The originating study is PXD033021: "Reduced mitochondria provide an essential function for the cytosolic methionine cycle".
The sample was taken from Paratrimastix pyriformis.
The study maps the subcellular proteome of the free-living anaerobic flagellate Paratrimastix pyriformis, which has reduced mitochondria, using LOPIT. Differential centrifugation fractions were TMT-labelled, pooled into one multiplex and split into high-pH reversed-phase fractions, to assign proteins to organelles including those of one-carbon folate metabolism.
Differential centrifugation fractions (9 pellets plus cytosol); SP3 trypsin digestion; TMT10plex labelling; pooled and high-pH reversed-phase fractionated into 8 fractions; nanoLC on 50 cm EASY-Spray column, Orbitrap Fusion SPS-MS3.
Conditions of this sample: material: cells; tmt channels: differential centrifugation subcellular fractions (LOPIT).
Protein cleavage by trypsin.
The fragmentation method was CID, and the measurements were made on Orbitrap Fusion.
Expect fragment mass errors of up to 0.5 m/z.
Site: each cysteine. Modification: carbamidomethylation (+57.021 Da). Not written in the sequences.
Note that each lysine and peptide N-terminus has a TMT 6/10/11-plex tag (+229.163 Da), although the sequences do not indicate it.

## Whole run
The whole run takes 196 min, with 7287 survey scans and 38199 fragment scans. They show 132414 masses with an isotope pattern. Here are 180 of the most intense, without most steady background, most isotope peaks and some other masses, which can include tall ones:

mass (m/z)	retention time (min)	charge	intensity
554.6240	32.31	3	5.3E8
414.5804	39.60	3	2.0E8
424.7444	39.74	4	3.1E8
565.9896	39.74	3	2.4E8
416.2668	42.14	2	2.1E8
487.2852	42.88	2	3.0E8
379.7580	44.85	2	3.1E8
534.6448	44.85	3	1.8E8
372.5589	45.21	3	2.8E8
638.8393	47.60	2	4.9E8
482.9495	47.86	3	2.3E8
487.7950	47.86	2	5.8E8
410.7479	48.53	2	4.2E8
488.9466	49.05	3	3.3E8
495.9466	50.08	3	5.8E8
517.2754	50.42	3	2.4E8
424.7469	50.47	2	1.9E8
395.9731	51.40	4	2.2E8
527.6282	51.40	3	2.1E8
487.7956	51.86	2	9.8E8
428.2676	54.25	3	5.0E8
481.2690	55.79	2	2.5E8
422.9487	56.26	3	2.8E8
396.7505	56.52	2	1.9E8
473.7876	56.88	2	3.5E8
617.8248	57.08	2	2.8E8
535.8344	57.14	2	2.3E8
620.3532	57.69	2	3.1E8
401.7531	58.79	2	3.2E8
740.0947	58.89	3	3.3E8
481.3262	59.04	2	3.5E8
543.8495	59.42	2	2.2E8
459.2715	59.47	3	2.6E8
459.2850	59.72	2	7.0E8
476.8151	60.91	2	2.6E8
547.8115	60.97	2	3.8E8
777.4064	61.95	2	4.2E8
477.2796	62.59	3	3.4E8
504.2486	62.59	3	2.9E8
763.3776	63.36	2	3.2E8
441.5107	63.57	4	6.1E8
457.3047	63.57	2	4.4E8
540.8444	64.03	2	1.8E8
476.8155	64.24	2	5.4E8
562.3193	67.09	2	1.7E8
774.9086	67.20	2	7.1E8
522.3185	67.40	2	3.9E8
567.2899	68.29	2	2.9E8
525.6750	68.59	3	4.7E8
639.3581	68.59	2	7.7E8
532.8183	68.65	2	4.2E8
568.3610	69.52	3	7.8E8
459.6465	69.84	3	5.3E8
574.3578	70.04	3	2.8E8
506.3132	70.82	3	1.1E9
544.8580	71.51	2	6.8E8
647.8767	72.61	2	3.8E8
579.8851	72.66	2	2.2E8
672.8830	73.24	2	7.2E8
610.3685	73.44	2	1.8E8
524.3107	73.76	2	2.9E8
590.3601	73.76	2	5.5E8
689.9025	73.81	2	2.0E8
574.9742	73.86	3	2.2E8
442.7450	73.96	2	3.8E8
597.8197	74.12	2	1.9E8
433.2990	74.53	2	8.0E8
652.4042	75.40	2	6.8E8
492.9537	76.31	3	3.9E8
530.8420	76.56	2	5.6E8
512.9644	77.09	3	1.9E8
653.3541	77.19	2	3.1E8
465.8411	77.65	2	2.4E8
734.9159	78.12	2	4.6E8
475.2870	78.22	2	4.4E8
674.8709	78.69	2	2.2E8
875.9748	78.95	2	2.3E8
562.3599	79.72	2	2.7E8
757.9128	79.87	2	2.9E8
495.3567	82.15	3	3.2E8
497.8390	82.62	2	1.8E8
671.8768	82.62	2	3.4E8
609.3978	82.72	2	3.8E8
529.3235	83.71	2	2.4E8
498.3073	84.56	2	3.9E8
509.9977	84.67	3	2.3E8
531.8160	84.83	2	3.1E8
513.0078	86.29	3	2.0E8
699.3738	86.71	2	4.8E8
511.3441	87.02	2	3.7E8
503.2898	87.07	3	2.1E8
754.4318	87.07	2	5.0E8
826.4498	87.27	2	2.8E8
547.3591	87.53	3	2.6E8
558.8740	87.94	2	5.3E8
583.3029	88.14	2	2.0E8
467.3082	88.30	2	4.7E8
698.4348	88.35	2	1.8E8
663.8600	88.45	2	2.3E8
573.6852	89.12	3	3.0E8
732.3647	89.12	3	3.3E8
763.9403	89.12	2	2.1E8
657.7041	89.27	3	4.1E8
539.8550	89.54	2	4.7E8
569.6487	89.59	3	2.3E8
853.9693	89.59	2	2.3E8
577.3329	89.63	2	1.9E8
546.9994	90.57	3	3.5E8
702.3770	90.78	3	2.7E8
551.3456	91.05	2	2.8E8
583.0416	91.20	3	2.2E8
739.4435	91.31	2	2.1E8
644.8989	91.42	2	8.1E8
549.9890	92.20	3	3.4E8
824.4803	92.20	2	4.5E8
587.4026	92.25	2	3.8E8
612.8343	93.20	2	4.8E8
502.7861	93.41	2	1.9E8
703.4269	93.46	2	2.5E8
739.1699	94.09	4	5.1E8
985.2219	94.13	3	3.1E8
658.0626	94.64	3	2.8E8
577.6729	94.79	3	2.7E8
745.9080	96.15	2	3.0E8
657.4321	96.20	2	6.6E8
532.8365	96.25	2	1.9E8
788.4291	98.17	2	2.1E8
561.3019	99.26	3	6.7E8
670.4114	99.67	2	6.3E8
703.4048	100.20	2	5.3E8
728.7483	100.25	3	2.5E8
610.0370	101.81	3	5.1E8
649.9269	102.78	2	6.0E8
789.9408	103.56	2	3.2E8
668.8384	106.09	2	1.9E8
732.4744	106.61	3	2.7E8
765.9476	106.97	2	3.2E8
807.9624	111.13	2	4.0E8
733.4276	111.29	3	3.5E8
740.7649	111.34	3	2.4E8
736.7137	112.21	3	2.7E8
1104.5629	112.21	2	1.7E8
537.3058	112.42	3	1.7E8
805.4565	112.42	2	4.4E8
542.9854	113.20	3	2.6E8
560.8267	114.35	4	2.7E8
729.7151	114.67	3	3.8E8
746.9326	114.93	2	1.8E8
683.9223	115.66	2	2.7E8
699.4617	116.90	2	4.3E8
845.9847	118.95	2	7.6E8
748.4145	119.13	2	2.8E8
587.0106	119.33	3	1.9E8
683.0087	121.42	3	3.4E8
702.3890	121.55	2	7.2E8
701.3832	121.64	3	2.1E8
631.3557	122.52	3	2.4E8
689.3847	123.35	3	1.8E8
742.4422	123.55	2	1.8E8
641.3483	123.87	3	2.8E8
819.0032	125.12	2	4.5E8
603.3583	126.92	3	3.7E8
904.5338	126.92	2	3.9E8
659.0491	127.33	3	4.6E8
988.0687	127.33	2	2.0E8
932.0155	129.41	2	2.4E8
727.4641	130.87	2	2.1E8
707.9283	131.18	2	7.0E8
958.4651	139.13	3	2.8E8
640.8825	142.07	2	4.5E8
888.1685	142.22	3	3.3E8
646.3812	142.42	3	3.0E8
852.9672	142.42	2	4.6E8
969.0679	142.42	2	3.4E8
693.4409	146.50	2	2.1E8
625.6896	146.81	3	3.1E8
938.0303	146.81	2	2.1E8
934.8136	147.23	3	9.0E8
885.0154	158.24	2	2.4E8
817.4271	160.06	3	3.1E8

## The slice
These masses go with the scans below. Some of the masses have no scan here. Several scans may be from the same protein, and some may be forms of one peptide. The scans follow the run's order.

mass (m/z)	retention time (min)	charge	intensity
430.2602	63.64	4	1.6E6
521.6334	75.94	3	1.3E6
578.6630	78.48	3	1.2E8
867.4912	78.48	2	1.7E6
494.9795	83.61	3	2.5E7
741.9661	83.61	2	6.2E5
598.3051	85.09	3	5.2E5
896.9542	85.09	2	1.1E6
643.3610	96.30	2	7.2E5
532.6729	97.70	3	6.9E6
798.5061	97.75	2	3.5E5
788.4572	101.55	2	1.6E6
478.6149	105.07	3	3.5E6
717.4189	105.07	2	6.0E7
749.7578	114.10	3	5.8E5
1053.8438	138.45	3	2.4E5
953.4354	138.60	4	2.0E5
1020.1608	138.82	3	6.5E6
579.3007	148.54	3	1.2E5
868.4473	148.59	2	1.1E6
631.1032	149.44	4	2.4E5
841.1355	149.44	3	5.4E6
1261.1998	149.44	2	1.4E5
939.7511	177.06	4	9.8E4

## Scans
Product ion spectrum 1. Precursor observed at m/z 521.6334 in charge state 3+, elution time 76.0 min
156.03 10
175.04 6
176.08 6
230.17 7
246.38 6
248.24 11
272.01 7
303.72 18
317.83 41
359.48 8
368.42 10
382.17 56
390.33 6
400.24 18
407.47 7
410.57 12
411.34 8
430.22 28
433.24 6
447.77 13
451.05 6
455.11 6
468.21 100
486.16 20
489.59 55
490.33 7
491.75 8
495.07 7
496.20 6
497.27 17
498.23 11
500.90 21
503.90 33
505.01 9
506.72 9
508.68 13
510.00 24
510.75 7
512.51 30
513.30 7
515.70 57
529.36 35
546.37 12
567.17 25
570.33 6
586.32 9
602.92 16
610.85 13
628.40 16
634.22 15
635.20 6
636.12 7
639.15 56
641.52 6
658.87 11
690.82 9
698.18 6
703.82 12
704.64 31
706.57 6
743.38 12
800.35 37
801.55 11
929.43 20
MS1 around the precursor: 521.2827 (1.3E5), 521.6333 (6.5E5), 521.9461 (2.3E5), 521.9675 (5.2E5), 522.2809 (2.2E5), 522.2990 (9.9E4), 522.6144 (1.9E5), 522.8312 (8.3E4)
Peak labels: {"y1": 175.04, "y4": 430.22, "y5": 529.36, "y6": 628.40, "y7": 743.38, "y8": 800.35, "y9": 929.43, "y12++": 610.85, "b2": 400.24, "b3": 497.27, "b4": 634.22, "b4++": 317.83, "b6++": 410.57, "b7++": 468.21, "b9++": 567.17, "b10++": 602.92, "b8-H2O++": 508.68, "b5++ or b2-H2O": 382.17, "p-H2O+++": 515.70, "b4 13C": 635.20}
Peptide call: LGPHQ[+0.9840]GDVVALAR 0.99
Protein: dihydropyrimidine dehydrogenase (NADP(+)) (PAPYR_2780, A0ABQ8UP25)

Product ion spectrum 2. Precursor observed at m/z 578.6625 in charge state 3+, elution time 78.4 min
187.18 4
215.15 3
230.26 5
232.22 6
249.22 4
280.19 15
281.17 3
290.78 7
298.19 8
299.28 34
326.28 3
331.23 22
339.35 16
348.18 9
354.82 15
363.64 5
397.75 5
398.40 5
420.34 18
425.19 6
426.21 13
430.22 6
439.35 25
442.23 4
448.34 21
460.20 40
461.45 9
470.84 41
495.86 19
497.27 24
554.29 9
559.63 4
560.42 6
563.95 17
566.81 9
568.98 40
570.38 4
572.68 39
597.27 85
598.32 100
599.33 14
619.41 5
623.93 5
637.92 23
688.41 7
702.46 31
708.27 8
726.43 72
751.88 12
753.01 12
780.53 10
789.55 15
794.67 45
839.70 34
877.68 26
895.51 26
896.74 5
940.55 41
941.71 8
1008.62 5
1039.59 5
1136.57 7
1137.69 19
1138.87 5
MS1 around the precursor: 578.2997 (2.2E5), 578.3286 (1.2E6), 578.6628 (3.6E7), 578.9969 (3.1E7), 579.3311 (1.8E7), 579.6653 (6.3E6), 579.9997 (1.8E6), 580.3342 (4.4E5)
Peak labels: {"y2": 232.22, "y3": 331.23, "y4": 460.20, "y5": 597.27, "y6": 726.43, "y6++": 363.64, "y7": 839.70, "y7++": 420.34, "y8": 940.55, "y8++": 470.84, "y9": 1039.59, "y10": 1136.57, "y10++": 568.98, "y11++": 619.41, "b2": 426.21, "b3": 497.27, "b4": 598.32, "b6": 794.67, "b7": 895.51, "b7++": 448.34, "b8": 1008.62, "b9": 1137.69, "b10++": 637.92, "b11++": 702.46, "b12++": 751.88, "b13++": 780.53, "y2-NH3": 215.15, "y4-H2O": 442.23, "y6-H2O": 708.27, "b7-H2O++": 439.35, "b8-H2O++": 495.86, "a1": 299.28, "a2": 398.40, "a4": 570.38, "p-H2O+++": 572.68, "b4 13C": 599.33, "y8 13C": 941.71, "b9 13C": 1138.87}
Peptide call: PVATPVTLEHEVGR 0.99
Protein: dihydropyrimidine dehydrogenase (NADP(+)) (PAPYR_2780, A0ABQ8UP25)

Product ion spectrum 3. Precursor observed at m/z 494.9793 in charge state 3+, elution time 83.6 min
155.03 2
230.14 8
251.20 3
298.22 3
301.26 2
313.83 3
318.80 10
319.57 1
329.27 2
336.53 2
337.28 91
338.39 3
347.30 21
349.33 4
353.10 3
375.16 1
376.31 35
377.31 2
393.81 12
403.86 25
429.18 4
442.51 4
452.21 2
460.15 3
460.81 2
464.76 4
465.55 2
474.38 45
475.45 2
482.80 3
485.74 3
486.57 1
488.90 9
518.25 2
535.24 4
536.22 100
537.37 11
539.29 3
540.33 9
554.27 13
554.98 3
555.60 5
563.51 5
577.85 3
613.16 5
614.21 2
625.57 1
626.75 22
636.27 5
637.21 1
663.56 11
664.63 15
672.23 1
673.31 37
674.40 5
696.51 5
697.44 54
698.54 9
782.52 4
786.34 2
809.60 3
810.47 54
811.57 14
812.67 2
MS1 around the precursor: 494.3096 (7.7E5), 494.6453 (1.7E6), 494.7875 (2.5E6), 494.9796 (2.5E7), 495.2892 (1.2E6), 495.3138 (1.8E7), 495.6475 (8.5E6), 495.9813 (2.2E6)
Peak labels: {"y1": 376.31, "y2": 536.22, "y3": 673.31, "y3++": 337.28, "y4++": 393.81, "y5++": 429.18, "y6++": 464.76, "y8++": 577.85, "b1": 329.27, "b4++": 313.83, "b5": 697.44, "b5++": 349.33, "b6": 810.47, "b7++": 474.38, "b8++": 554.27, "p-H2O+++": 488.90, "y1 13C": 377.31, "y3 13C": 674.40, "b5 13C": 698.54, "b6 13C": 811.57}
Peptide call: VLIAAIHCK 0.99
Protein: dihydropyrimidine dehydrogenase (NADP(+)) (PAPYR_2780, A0ABQ8UP25)

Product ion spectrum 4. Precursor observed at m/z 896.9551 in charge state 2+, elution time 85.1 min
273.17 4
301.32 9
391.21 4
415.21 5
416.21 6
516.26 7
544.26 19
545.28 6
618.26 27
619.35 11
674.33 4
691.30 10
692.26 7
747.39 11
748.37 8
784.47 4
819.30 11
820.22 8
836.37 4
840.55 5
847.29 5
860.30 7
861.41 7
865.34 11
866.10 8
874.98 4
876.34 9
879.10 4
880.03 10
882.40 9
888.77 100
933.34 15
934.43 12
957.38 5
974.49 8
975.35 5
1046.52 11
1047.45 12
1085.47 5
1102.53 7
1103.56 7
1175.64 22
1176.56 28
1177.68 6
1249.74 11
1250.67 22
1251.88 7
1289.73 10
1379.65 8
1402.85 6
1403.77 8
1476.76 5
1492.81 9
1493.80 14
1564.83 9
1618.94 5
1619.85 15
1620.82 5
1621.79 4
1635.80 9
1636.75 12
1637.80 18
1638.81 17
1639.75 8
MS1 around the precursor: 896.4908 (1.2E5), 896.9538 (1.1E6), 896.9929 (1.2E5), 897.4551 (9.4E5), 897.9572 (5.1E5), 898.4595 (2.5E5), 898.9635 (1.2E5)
Peak labels: {"y3": 391.21, "y5": 618.26, "y6": 747.39, "y7": 860.30, "y8": 974.49, "y9": 1102.53, "y10": 1249.74, "y12": 1492.81, "b1": 301.32, "b2": 415.21, "b3": 544.26, "b4": 691.30, "b5": 819.30, "b6": 933.34, "b7": 1046.52, "b8": 1175.64, "b10": 1402.85, "b12": 1618.94, "y8-NH3": 957.38, "y9-NH3": 1085.47, "b4-NH3": 674.33, "a1": 273.17, "a3": 516.26, "p-NH3++": 888.77, "b3 13C": 545.28, "y5 13C": 619.35, "y8 13C": 975.35}
Peptide call: ANEFQNIELNSER 0.99
Protein: dihydropyrimidine dehydrogenase (NADP(+)) (PAPYR_2780, A0ABQ8UP25)

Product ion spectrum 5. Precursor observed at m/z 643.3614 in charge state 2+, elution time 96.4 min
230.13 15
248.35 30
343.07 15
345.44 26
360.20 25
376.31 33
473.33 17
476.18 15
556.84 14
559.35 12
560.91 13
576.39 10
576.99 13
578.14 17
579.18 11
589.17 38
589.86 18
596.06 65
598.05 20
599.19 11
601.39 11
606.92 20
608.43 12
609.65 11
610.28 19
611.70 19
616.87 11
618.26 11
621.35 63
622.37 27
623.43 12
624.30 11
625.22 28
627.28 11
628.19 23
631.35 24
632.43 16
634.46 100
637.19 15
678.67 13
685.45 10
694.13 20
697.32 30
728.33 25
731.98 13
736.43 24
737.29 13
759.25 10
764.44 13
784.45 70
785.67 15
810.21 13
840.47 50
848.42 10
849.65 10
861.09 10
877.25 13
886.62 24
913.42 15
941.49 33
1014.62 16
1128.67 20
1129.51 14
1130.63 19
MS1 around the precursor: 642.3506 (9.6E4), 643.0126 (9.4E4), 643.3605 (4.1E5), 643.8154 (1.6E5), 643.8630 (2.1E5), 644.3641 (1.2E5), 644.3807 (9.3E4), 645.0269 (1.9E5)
Peak labels: {"y6": 697.32, "y8": 941.49, "b2": 476.18, "b3": 589.17, "b6": 913.42, "b7": 1014.62, "p-H2O++": 634.46}
Peptide call: DMLPNLTPR 0.98
Protein: dihydropyrimidine dehydrogenase (NADP(+)) (PAPYR_2780, A0ABQ8UP25)

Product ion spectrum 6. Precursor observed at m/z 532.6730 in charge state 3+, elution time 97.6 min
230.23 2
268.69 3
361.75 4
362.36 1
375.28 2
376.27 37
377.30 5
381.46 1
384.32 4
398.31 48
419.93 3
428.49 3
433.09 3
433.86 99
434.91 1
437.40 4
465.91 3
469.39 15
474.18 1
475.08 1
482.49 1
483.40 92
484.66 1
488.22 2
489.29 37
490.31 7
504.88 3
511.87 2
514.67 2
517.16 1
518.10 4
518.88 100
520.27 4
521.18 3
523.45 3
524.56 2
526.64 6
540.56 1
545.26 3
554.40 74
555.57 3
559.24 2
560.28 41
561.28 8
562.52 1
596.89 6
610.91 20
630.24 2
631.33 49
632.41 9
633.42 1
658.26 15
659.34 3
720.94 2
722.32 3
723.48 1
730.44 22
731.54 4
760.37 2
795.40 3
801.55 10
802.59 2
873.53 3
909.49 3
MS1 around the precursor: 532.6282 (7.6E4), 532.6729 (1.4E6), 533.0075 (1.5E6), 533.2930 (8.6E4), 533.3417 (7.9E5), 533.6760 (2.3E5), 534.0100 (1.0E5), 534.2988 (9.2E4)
Peak labels: {"y1": 376.27, "y2": 489.29, "y3": 560.28, "y4": 631.33, "y5": 730.44, "y6": 801.55, "b3": 545.26, "b4": 658.26, "b5": 795.40, "b5++": 398.31, "b6++": 433.86, "b7++": 483.40, "b8++": 518.88, "b9++": 554.40, "b10++": 610.91, "y1 13C": 377.30, "y2 13C": 490.31, "y3 13C": 561.28, "y4 13C": 632.41, "b4 13C": 659.34, "y5 13C": 731.54, "y6 13C": 802.59}
Peptide call: PFALHAVAAIK 0.99
Protein: dihydropyrimidine dehydrogenase (NADP(+)) (PAPYR_2780, A0ABQ8UP25)

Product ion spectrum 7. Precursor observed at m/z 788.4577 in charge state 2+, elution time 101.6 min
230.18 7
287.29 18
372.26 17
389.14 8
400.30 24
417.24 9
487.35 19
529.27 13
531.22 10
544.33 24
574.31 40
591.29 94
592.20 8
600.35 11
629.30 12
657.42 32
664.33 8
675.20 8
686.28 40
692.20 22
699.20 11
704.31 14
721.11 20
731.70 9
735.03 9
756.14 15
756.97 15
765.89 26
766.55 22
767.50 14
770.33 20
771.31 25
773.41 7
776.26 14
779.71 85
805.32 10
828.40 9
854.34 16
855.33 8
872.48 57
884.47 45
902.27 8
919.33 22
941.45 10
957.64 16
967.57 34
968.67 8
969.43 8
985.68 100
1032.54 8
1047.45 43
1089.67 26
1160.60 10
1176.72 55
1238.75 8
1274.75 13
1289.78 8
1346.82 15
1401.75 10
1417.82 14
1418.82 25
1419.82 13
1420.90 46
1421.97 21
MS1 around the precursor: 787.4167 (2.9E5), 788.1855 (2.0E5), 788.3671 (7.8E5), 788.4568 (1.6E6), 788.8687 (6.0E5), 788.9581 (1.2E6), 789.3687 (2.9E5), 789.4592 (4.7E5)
Peak labels: {"y5": 591.29, "y6": 704.31, "y7": 805.32, "y9": 1032.54, "y10": 1089.67, "y11": 1176.72, "y12": 1289.78, "b1": 287.29, "b2": 400.30, "b3": 487.35, "b4": 544.33, "b5": 657.42, "b7": 872.48, "b8": 985.68, "b11": 1238.75, "b12": 1401.75, "y5-NH3": 574.31, "b8-H2O": 967.57, "a2": 372.26, "a8": 957.64, "p-H2O++": 779.71, "y5 13C": 592.20, "b8-H2O 13C": 968.67}
Peptide call: GISGINTIPGVYR 0.99
Protein: dihydropyrimidine dehydrogenase (NADP(+)) (PAPYR_2780, A0ABQ8UP25)

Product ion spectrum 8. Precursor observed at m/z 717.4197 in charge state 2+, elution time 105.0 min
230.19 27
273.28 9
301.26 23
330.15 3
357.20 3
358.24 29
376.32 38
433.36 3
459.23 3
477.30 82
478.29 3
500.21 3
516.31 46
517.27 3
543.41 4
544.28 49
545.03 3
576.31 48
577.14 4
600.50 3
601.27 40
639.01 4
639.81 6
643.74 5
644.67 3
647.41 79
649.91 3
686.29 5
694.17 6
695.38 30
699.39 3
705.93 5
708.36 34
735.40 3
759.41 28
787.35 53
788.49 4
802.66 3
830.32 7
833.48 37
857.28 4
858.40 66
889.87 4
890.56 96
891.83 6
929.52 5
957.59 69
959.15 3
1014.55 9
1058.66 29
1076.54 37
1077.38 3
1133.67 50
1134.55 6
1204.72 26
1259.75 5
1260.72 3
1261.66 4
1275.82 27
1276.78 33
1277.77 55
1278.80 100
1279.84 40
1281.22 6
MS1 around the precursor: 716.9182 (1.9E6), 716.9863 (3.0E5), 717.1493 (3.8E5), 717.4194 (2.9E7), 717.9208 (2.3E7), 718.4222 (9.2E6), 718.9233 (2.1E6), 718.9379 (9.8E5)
Peak labels: {"y1": 376.32, "y2": 477.30, "y3": 576.31, "y4": 647.41, "y5": 833.48, "y6": 890.56, "y7": 1076.54, "y8": 1133.67, "b1": 301.26, "b2": 358.24, "b3": 544.28, "b4": 601.27, "b5": 787.35, "b6": 858.40, "b7": 957.59, "y2-H2O": 459.23, "a1": 273.28, "a2": 330.15, "a3": 516.31, "a5": 759.41, "a7": 929.52, "b8 or y7-H2O": 1058.66, "p-H2O++": 708.36, "y2 13C": 478.29, "y3 13C": 577.14, "b5 13C": 788.49, "y7 13C": 1077.38, "y8 13C": 1134.55}
Peptide call: AGWGWAVTK 0.99
Protein: dihydropyrimidine dehydrogenase (NADP(+)) (PAPYR_2780, A0ABQ8UP25)

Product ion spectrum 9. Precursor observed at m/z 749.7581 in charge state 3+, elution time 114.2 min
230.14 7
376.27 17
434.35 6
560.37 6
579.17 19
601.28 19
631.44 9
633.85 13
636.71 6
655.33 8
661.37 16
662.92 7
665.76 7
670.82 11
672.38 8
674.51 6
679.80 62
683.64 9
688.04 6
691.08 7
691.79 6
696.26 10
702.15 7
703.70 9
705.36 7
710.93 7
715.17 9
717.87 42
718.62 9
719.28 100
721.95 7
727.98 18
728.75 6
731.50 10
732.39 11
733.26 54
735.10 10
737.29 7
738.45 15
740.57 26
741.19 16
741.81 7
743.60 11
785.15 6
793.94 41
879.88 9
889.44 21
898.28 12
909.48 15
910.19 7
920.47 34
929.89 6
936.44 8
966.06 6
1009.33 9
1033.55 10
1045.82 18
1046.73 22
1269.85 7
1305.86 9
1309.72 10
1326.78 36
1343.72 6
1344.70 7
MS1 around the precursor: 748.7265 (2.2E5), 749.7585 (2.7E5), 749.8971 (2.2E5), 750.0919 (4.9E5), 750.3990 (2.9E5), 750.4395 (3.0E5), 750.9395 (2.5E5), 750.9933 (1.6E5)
Peak labels: {"y1": 376.27, "y3": 560.37, "y4": 661.37, "y6": 889.44, "y10": 1305.86, "y11++": 731.50, "y14++": 909.48, "y15++": 966.06, "b4": 655.33, "b10++": 679.80, "b12++": 793.94, "b14++": 879.88, "b15++": 936.44, "b10-H2O++": 670.82}
Peptide call: SLPQMRPFGDLDTAIK 0.99
Protein: dihydropyrimidine dehydrogenase (NADP(+)) (PAPYR_2780, A0ABQ8UP25)

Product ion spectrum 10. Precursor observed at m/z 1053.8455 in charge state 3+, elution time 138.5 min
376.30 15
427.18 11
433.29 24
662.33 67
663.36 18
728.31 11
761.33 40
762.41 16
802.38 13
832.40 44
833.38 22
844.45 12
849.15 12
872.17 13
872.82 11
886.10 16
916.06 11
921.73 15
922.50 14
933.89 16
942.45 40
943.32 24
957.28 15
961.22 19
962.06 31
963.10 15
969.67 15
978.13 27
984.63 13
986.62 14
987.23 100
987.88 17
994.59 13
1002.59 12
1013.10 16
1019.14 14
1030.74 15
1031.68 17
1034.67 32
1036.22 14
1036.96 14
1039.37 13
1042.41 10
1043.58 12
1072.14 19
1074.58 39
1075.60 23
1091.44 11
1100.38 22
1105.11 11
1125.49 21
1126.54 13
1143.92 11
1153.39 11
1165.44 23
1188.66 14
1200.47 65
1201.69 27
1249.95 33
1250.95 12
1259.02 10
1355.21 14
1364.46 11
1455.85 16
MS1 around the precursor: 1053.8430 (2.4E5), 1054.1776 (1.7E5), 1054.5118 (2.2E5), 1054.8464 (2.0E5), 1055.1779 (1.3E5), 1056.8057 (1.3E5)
Peak labels: {"y1": 376.30, "y2": 433.29, "y4": 662.33, "y5": 761.33, "y6": 832.40, "y8": 1074.58, "b5": 802.38, "b7": 1125.49, "b14++": 872.82, "b15++": 916.06, "b17++": 987.23, "b18++": 1043.58, "b21++": 1200.47, "b22++": 1249.95, "b16-H2O++": 942.45, "b18-H2O++": 1034.67, "b24-H2O++": 1355.21, "y13-H2O++ or b11++": 728.31, "y4 13C": 663.36, "y5 13C": 762.41, "y6 13C": 833.38, "y8 13C": 1075.60, "b7 13C": 1126.54}
Peptide call: TGLDWCYTGGDCAGSAAIIEAVNDGK 0.90
Protein: dihydropyrimidine dehydrogenase (NADP(+)) (PAPYR_2780, A0ABQ8UP25)

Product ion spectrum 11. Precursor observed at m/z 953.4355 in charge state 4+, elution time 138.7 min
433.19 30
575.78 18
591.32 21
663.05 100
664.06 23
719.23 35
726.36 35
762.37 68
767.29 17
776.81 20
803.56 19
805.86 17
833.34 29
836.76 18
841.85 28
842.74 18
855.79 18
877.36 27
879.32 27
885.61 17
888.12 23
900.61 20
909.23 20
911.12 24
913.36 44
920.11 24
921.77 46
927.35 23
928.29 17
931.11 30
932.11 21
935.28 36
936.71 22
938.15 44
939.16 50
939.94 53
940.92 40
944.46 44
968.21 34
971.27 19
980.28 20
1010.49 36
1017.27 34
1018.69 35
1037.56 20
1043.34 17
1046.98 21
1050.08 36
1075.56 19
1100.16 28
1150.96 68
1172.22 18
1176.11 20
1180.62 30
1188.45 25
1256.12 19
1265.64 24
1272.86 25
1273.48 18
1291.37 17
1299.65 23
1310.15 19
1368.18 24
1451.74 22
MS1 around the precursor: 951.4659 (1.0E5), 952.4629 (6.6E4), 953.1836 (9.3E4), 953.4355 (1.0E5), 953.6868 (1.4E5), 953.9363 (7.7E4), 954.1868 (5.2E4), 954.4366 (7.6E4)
Peak labels: {"y2": 433.19, "y5": 762.37, "y6": 833.34, "y8": 1075.56, "y16++": 911.12, "y17++": 939.94, "y18++": 968.21, "y19++": 1018.69, "y20++": 1100.16, "y22++": 1272.86, "b3": 591.32, "b4": 719.23, "b5": 879.32, "b6": 980.28, "b23++": 1368.18}
Peptide call: ETMQCTGLDWCYTGGDCAGSAAIIEAVN[+0.9840]DGK as its M+1 isotope 0.50
Protein: dihydropyrimidine dehydrogenase (NADP(+)) (PAPYR_2780, A0ABQ8UP25), if the peptide is right

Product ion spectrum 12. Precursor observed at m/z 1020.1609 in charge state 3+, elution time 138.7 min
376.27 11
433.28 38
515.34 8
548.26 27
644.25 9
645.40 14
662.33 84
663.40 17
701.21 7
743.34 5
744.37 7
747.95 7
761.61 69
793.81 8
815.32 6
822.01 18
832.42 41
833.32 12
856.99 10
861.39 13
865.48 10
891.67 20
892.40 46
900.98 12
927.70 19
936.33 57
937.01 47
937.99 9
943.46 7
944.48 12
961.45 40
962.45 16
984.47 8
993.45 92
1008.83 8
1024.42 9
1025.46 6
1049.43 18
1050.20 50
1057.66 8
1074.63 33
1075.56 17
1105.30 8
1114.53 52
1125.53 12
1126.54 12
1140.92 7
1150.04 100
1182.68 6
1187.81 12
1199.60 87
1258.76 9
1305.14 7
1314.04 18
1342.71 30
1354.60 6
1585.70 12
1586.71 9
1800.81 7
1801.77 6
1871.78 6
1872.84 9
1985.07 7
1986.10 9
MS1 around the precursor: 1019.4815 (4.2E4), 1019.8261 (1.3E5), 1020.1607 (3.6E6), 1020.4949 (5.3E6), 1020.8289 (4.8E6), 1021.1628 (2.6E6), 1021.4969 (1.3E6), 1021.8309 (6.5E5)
Compared with scan 10, this peptide measures about 101.05 Da lighter. The peaks in common include scan 10's y1, y2, y4, y5, y6 and y8. Shifted by that mass, divided by the ion's charge: scan 10's b5 to 701.21 (b4 here), b7 to 1024.42 (b6 here), b14++ to 822.01 (b13++ here), b15++ to 865.48 (b14++ here), b17++ to 936.33 (b16++ here).
Peak labels: {"y1": 376.27, "y2": 433.28, "y3": 548.26, "y4": 662.33, "y5": 761.61, "y6": 832.42, "y7": 961.45, "y8": 1074.63, "y9": 1187.81, "y10": 1258.76, "b3": 515.34, "b4": 701.21, "b5": 861.39, "b6": 1024.42, "b7": 1125.53, "b8": 1182.68, "b10": 1354.60, "b12": 1585.70, "b12++": 793.81, "b13++": 822.01, "b14++": 865.48, "b15": 1800.81, "b15++": 900.98, "b16": 1871.78, "b16++": 936.33, "b18++": 1049.43, "b23++": 1314.04, "y4-H2O": 644.25, "y4-NH3": 645.40, "y5-H2O": 743.34, "y5-NH3": 744.37, "y6-NH3": 815.32, "y7-H2O": 943.46, "y7-NH3": 944.48, "y8-NH3": 1057.66, "y4 13C": 663.40, "y6 13C": 833.32, "y7 13C": 962.45, "b6 13C": 1025.46, "y8 13C": 1075.56, "b12 13C": 1586.71, "b15 13C": 1801.77}
Peptide call: GLDWCYTGGDCAGSAAIIEAVNDGK 0.99
Protein: dihydropyrimidine dehydrogenase (NADP(+)) (PAPYR_2780, A0ABQ8UP25)

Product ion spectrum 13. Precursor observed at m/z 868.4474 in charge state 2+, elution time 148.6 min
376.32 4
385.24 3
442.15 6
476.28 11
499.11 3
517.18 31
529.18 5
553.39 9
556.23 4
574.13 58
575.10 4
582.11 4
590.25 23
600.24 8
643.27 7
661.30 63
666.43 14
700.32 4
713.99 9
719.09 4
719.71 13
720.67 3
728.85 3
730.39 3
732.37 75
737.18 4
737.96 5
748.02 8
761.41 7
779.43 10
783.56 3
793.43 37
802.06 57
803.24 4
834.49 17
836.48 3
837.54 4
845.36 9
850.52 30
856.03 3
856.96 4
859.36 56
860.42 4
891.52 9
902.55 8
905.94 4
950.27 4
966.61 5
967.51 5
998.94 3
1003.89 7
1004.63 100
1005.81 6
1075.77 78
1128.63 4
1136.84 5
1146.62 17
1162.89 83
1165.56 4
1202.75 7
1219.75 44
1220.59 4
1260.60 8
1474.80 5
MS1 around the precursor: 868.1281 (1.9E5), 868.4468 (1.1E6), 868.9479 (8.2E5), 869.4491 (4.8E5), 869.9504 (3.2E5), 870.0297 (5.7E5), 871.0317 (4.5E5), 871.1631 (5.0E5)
Peak labels: {"y5": 517.18, "y6": 574.13, "y7": 661.30, "y8": 732.37, "y9": 845.36, "y10": 902.55, "y12": 1146.62, "y13": 1260.60, "b2": 476.28, "b3": 590.25, "b5": 834.49, "b6": 891.52, "b7": 1004.63, "b8": 1075.77, "b9": 1162.89, "b10": 1219.75, "b13": 1474.80, "y6-H2O": 556.23, "y7-H2O": 643.27, "y12-H2O": 1128.63, "b10-NH3": 1202.75, "p-H2O++": 859.36, "y6 13C": 575.10, "b7 13C": 1005.81, "b10 13C": 1220.59}
Peptide call: FVNPFGLASGPGTEN 0.99
Protein: dihydropyrimidine dehydrogenase (NADP(+)) (PAPYR_2780, A0ABQ8UP25)

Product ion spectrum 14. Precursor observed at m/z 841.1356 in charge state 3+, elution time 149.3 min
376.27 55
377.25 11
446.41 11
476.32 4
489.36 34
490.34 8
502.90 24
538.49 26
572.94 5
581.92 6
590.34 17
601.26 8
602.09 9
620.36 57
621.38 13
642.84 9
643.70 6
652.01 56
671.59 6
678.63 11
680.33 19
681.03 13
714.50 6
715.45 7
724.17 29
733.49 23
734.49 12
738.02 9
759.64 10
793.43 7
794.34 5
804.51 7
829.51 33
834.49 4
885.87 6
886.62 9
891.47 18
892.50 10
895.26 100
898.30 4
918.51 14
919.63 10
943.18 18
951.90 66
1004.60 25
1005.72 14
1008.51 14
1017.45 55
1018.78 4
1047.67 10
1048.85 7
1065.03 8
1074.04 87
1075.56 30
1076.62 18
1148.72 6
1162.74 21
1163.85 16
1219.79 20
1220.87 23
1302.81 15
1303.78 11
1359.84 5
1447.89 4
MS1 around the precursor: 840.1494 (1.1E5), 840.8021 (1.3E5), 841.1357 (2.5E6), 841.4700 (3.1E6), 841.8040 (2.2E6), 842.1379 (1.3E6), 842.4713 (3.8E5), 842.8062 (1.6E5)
Against scan 13, this peptide measures about 785.50 Da heavier. Shared peaks include scan 13's b2, b3, b5, b6, b7, b8, b9 and b10. Moved by the same mass: scan 13's y5 to 1302.81 (y10 here), y6 to 1359.84 (y11 here).
Peak labels: {"y1": 376.27, "y2": 489.36, "y3": 620.36, "y4": 733.49, "y5": 804.51, "y6": 918.51, "y7": 1047.67, "y8": 1148.72, "y10": 1302.81, "y10++": 652.01, "y11": 1359.84, "y11++": 680.33, "y12++": 724.17, "y13++": 759.64, "b2": 476.32, "b3": 590.34, "b5": 834.49, "b6": 891.47, "b6++": 446.41, "b7": 1004.60, "b7++": 502.90, "b8": 1075.56, "b8++": 538.49, "b9": 1162.74, "b9++": 581.92, "b10": 1219.79, "b13++": 738.02, "b16++": 895.26, "b17++": 951.90, "b18++": 1017.45, "b19++": 1074.04, "y10-H2O++": 642.84, "y11-H2O++": 671.59, "b14-H2O++": 793.43, "b16-H2O++": 885.87, "y2 13C": 490.34, "y3 13C": 621.38, "y4 13C": 734.49, "b6 13C": 892.50, "y6 13C": 919.63, "b7 13C": 1005.72, "y7 13C": 1048.85, "b8 13C": 1076.62, "b9 13C": 1163.85, "y10 13C": 1303.78}
Peptide call: FVNPFGLASGPGTENAIMIK 0.99
Protein: dihydropyrimidine dehydrogenase (NADP(+)) (PAPYR_2780, A0ABQ8UP25)

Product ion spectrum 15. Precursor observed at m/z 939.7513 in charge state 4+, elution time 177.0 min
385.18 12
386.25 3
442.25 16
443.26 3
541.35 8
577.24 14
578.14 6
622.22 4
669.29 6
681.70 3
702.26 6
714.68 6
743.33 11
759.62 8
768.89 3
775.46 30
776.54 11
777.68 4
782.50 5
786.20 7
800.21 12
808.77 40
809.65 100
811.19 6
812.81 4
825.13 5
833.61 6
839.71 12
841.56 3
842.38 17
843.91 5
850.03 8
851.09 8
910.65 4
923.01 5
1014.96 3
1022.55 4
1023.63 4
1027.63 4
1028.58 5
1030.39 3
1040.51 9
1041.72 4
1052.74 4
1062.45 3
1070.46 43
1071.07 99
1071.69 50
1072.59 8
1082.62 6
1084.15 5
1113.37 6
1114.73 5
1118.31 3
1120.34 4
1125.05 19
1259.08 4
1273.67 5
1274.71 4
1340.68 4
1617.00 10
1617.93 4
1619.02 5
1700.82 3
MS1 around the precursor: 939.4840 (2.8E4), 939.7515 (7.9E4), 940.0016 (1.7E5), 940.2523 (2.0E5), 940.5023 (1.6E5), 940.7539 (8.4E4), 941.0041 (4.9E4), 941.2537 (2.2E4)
Peak labels: {"y3": 385.18, "y4": 442.25, "y5": 541.35, "y7": 782.50, "y10": 1027.63, "y20++": 1071.07, "y21++": 1120.34, "b3": 577.24, "b5": 775.46, "b8": 1082.62, "b11++": 759.62, "b12": 1617.00, "b12++": 808.77, "b20++": 1259.08, "y3 13C": 386.25, "y4 13C": 443.26, "b3 13C": 578.14, "b5 13C": 776.54, "b12 13C": 1617.93}
Peptide call: FSIPTPPICM[+15.9949]QVPPFM[+15.9949]TPVDLVSTGIQVGPLR 0.90
Protein: dihydropyrimidine dehydrogenase (NADP(+)) (PAPYR_2780, A0ABQ8UP25)

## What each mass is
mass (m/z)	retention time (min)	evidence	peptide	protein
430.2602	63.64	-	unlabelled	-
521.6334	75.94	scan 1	LGPHQ[+0.9840]GDVVALAR	dihydropyrimidine dehydrogenase (NADP(+)) (A0ABQ8UP25)
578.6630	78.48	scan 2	PVATPVTLEHEVGR	dihydropyrimidine dehydrogenase (NADP(+)) (A0ABQ8UP25)
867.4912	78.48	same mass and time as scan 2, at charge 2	PVATPVTLEHEVGR	dihydropyrimidine dehydrogenase (NADP(+)) (A0ABQ8UP25)
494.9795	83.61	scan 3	VLIAAIHCK	dihydropyrimidine dehydrogenase (NADP(+)) (A0ABQ8UP25)
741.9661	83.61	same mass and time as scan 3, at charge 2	VLIAAIHCK	dihydropyrimidine dehydrogenase (NADP(+)) (A0ABQ8UP25)
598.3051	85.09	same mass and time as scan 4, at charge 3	ANEFQNIELNSER	dihydropyrimidine dehydrogenase (NADP(+)) (A0ABQ8UP25)
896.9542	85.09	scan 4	ANEFQNIELNSER	dihydropyrimidine dehydrogenase (NADP(+)) (A0ABQ8UP25)
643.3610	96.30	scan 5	DMLPNLTPR	dihydropyrimidine dehydrogenase (NADP(+)) (A0ABQ8UP25)
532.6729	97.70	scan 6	PFALHAVAAIK	dihydropyrimidine dehydrogenase (NADP(+)) (A0ABQ8UP25)
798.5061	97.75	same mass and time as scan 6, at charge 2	PFALHAVAAIK	dihydropyrimidine dehydrogenase (NADP(+)) (A0ABQ8UP25)
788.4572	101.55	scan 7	GISGINTIPGVYR	dihydropyrimidine dehydrogenase (NADP(+)) (A0ABQ8UP25)
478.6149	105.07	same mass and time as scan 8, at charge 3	AGWGWAVTK	dihydropyrimidine dehydrogenase (NADP(+)) (A0ABQ8UP25)
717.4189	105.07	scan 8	AGWGWAVTK	dihydropyrimidine dehydrogenase (NADP(+)) (A0ABQ8UP25)
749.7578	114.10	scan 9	SLPQMRPFGDLDTAIK	dihydropyrimidine dehydrogenase (NADP(+)) (A0ABQ8UP25)
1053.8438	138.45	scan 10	TGLDWCYTGGDCAGSAAIIEAVNDGK	dihydropyrimidine dehydrogenase (NADP(+)) (A0ABQ8UP25)
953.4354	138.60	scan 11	ETMQCTGLDWCYTGGDCAGSAAIIEAVN[+0.9840]DGK as its M+1 isotope (only a guess)	dihydropyrimidine dehydrogenase (NADP(+)) (A0ABQ8UP25), if the peptide is right
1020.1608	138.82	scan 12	GLDWCYTGGDCAGSAAIIEAVNDGK	dihydropyrimidine dehydrogenase (NADP(+)) (A0ABQ8UP25)
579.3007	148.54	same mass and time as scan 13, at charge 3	FVNPFGLASGPGTEN	dihydropyrimidine dehydrogenase (NADP(+)) (A0ABQ8UP25)
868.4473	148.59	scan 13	FVNPFGLASGPGTEN	dihydropyrimidine dehydrogenase (NADP(+)) (A0ABQ8UP25)
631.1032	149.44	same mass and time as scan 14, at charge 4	FVNPFGLASGPGTENAIMIK	dihydropyrimidine dehydrogenase (NADP(+)) (A0ABQ8UP25)
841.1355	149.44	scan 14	FVNPFGLASGPGTENAIMIK	dihydropyrimidine dehydrogenase (NADP(+)) (A0ABQ8UP25)
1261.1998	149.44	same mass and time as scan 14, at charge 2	FVNPFGLASGPGTENAIMIK	dihydropyrimidine dehydrogenase (NADP(+)) (A0ABQ8UP25)
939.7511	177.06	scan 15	FSIPTPPICM[+15.9949]QVPPFM[+15.9949]TPVDLVSTGIQVGPLR	dihydropyrimidine dehydrogenase (NADP(+)) (A0ABQ8UP25)

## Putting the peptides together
- Scans 1, 2, 3, 4, 5, 6, 7, 8, 9, 10, 12, 13, 14 and 15: 14 peptides of dihydropyrimidine dehydrogenase (NADP(+)) (PAPYR_2780, A0ABQ8UP25). These scans cover residues 463-488, 502-553, 558-566, 573-581, 588-600, 620-628, 728-740, 749-761, 788-798 and 954-983 of its 1051 residues. Scan 11 may belong here too.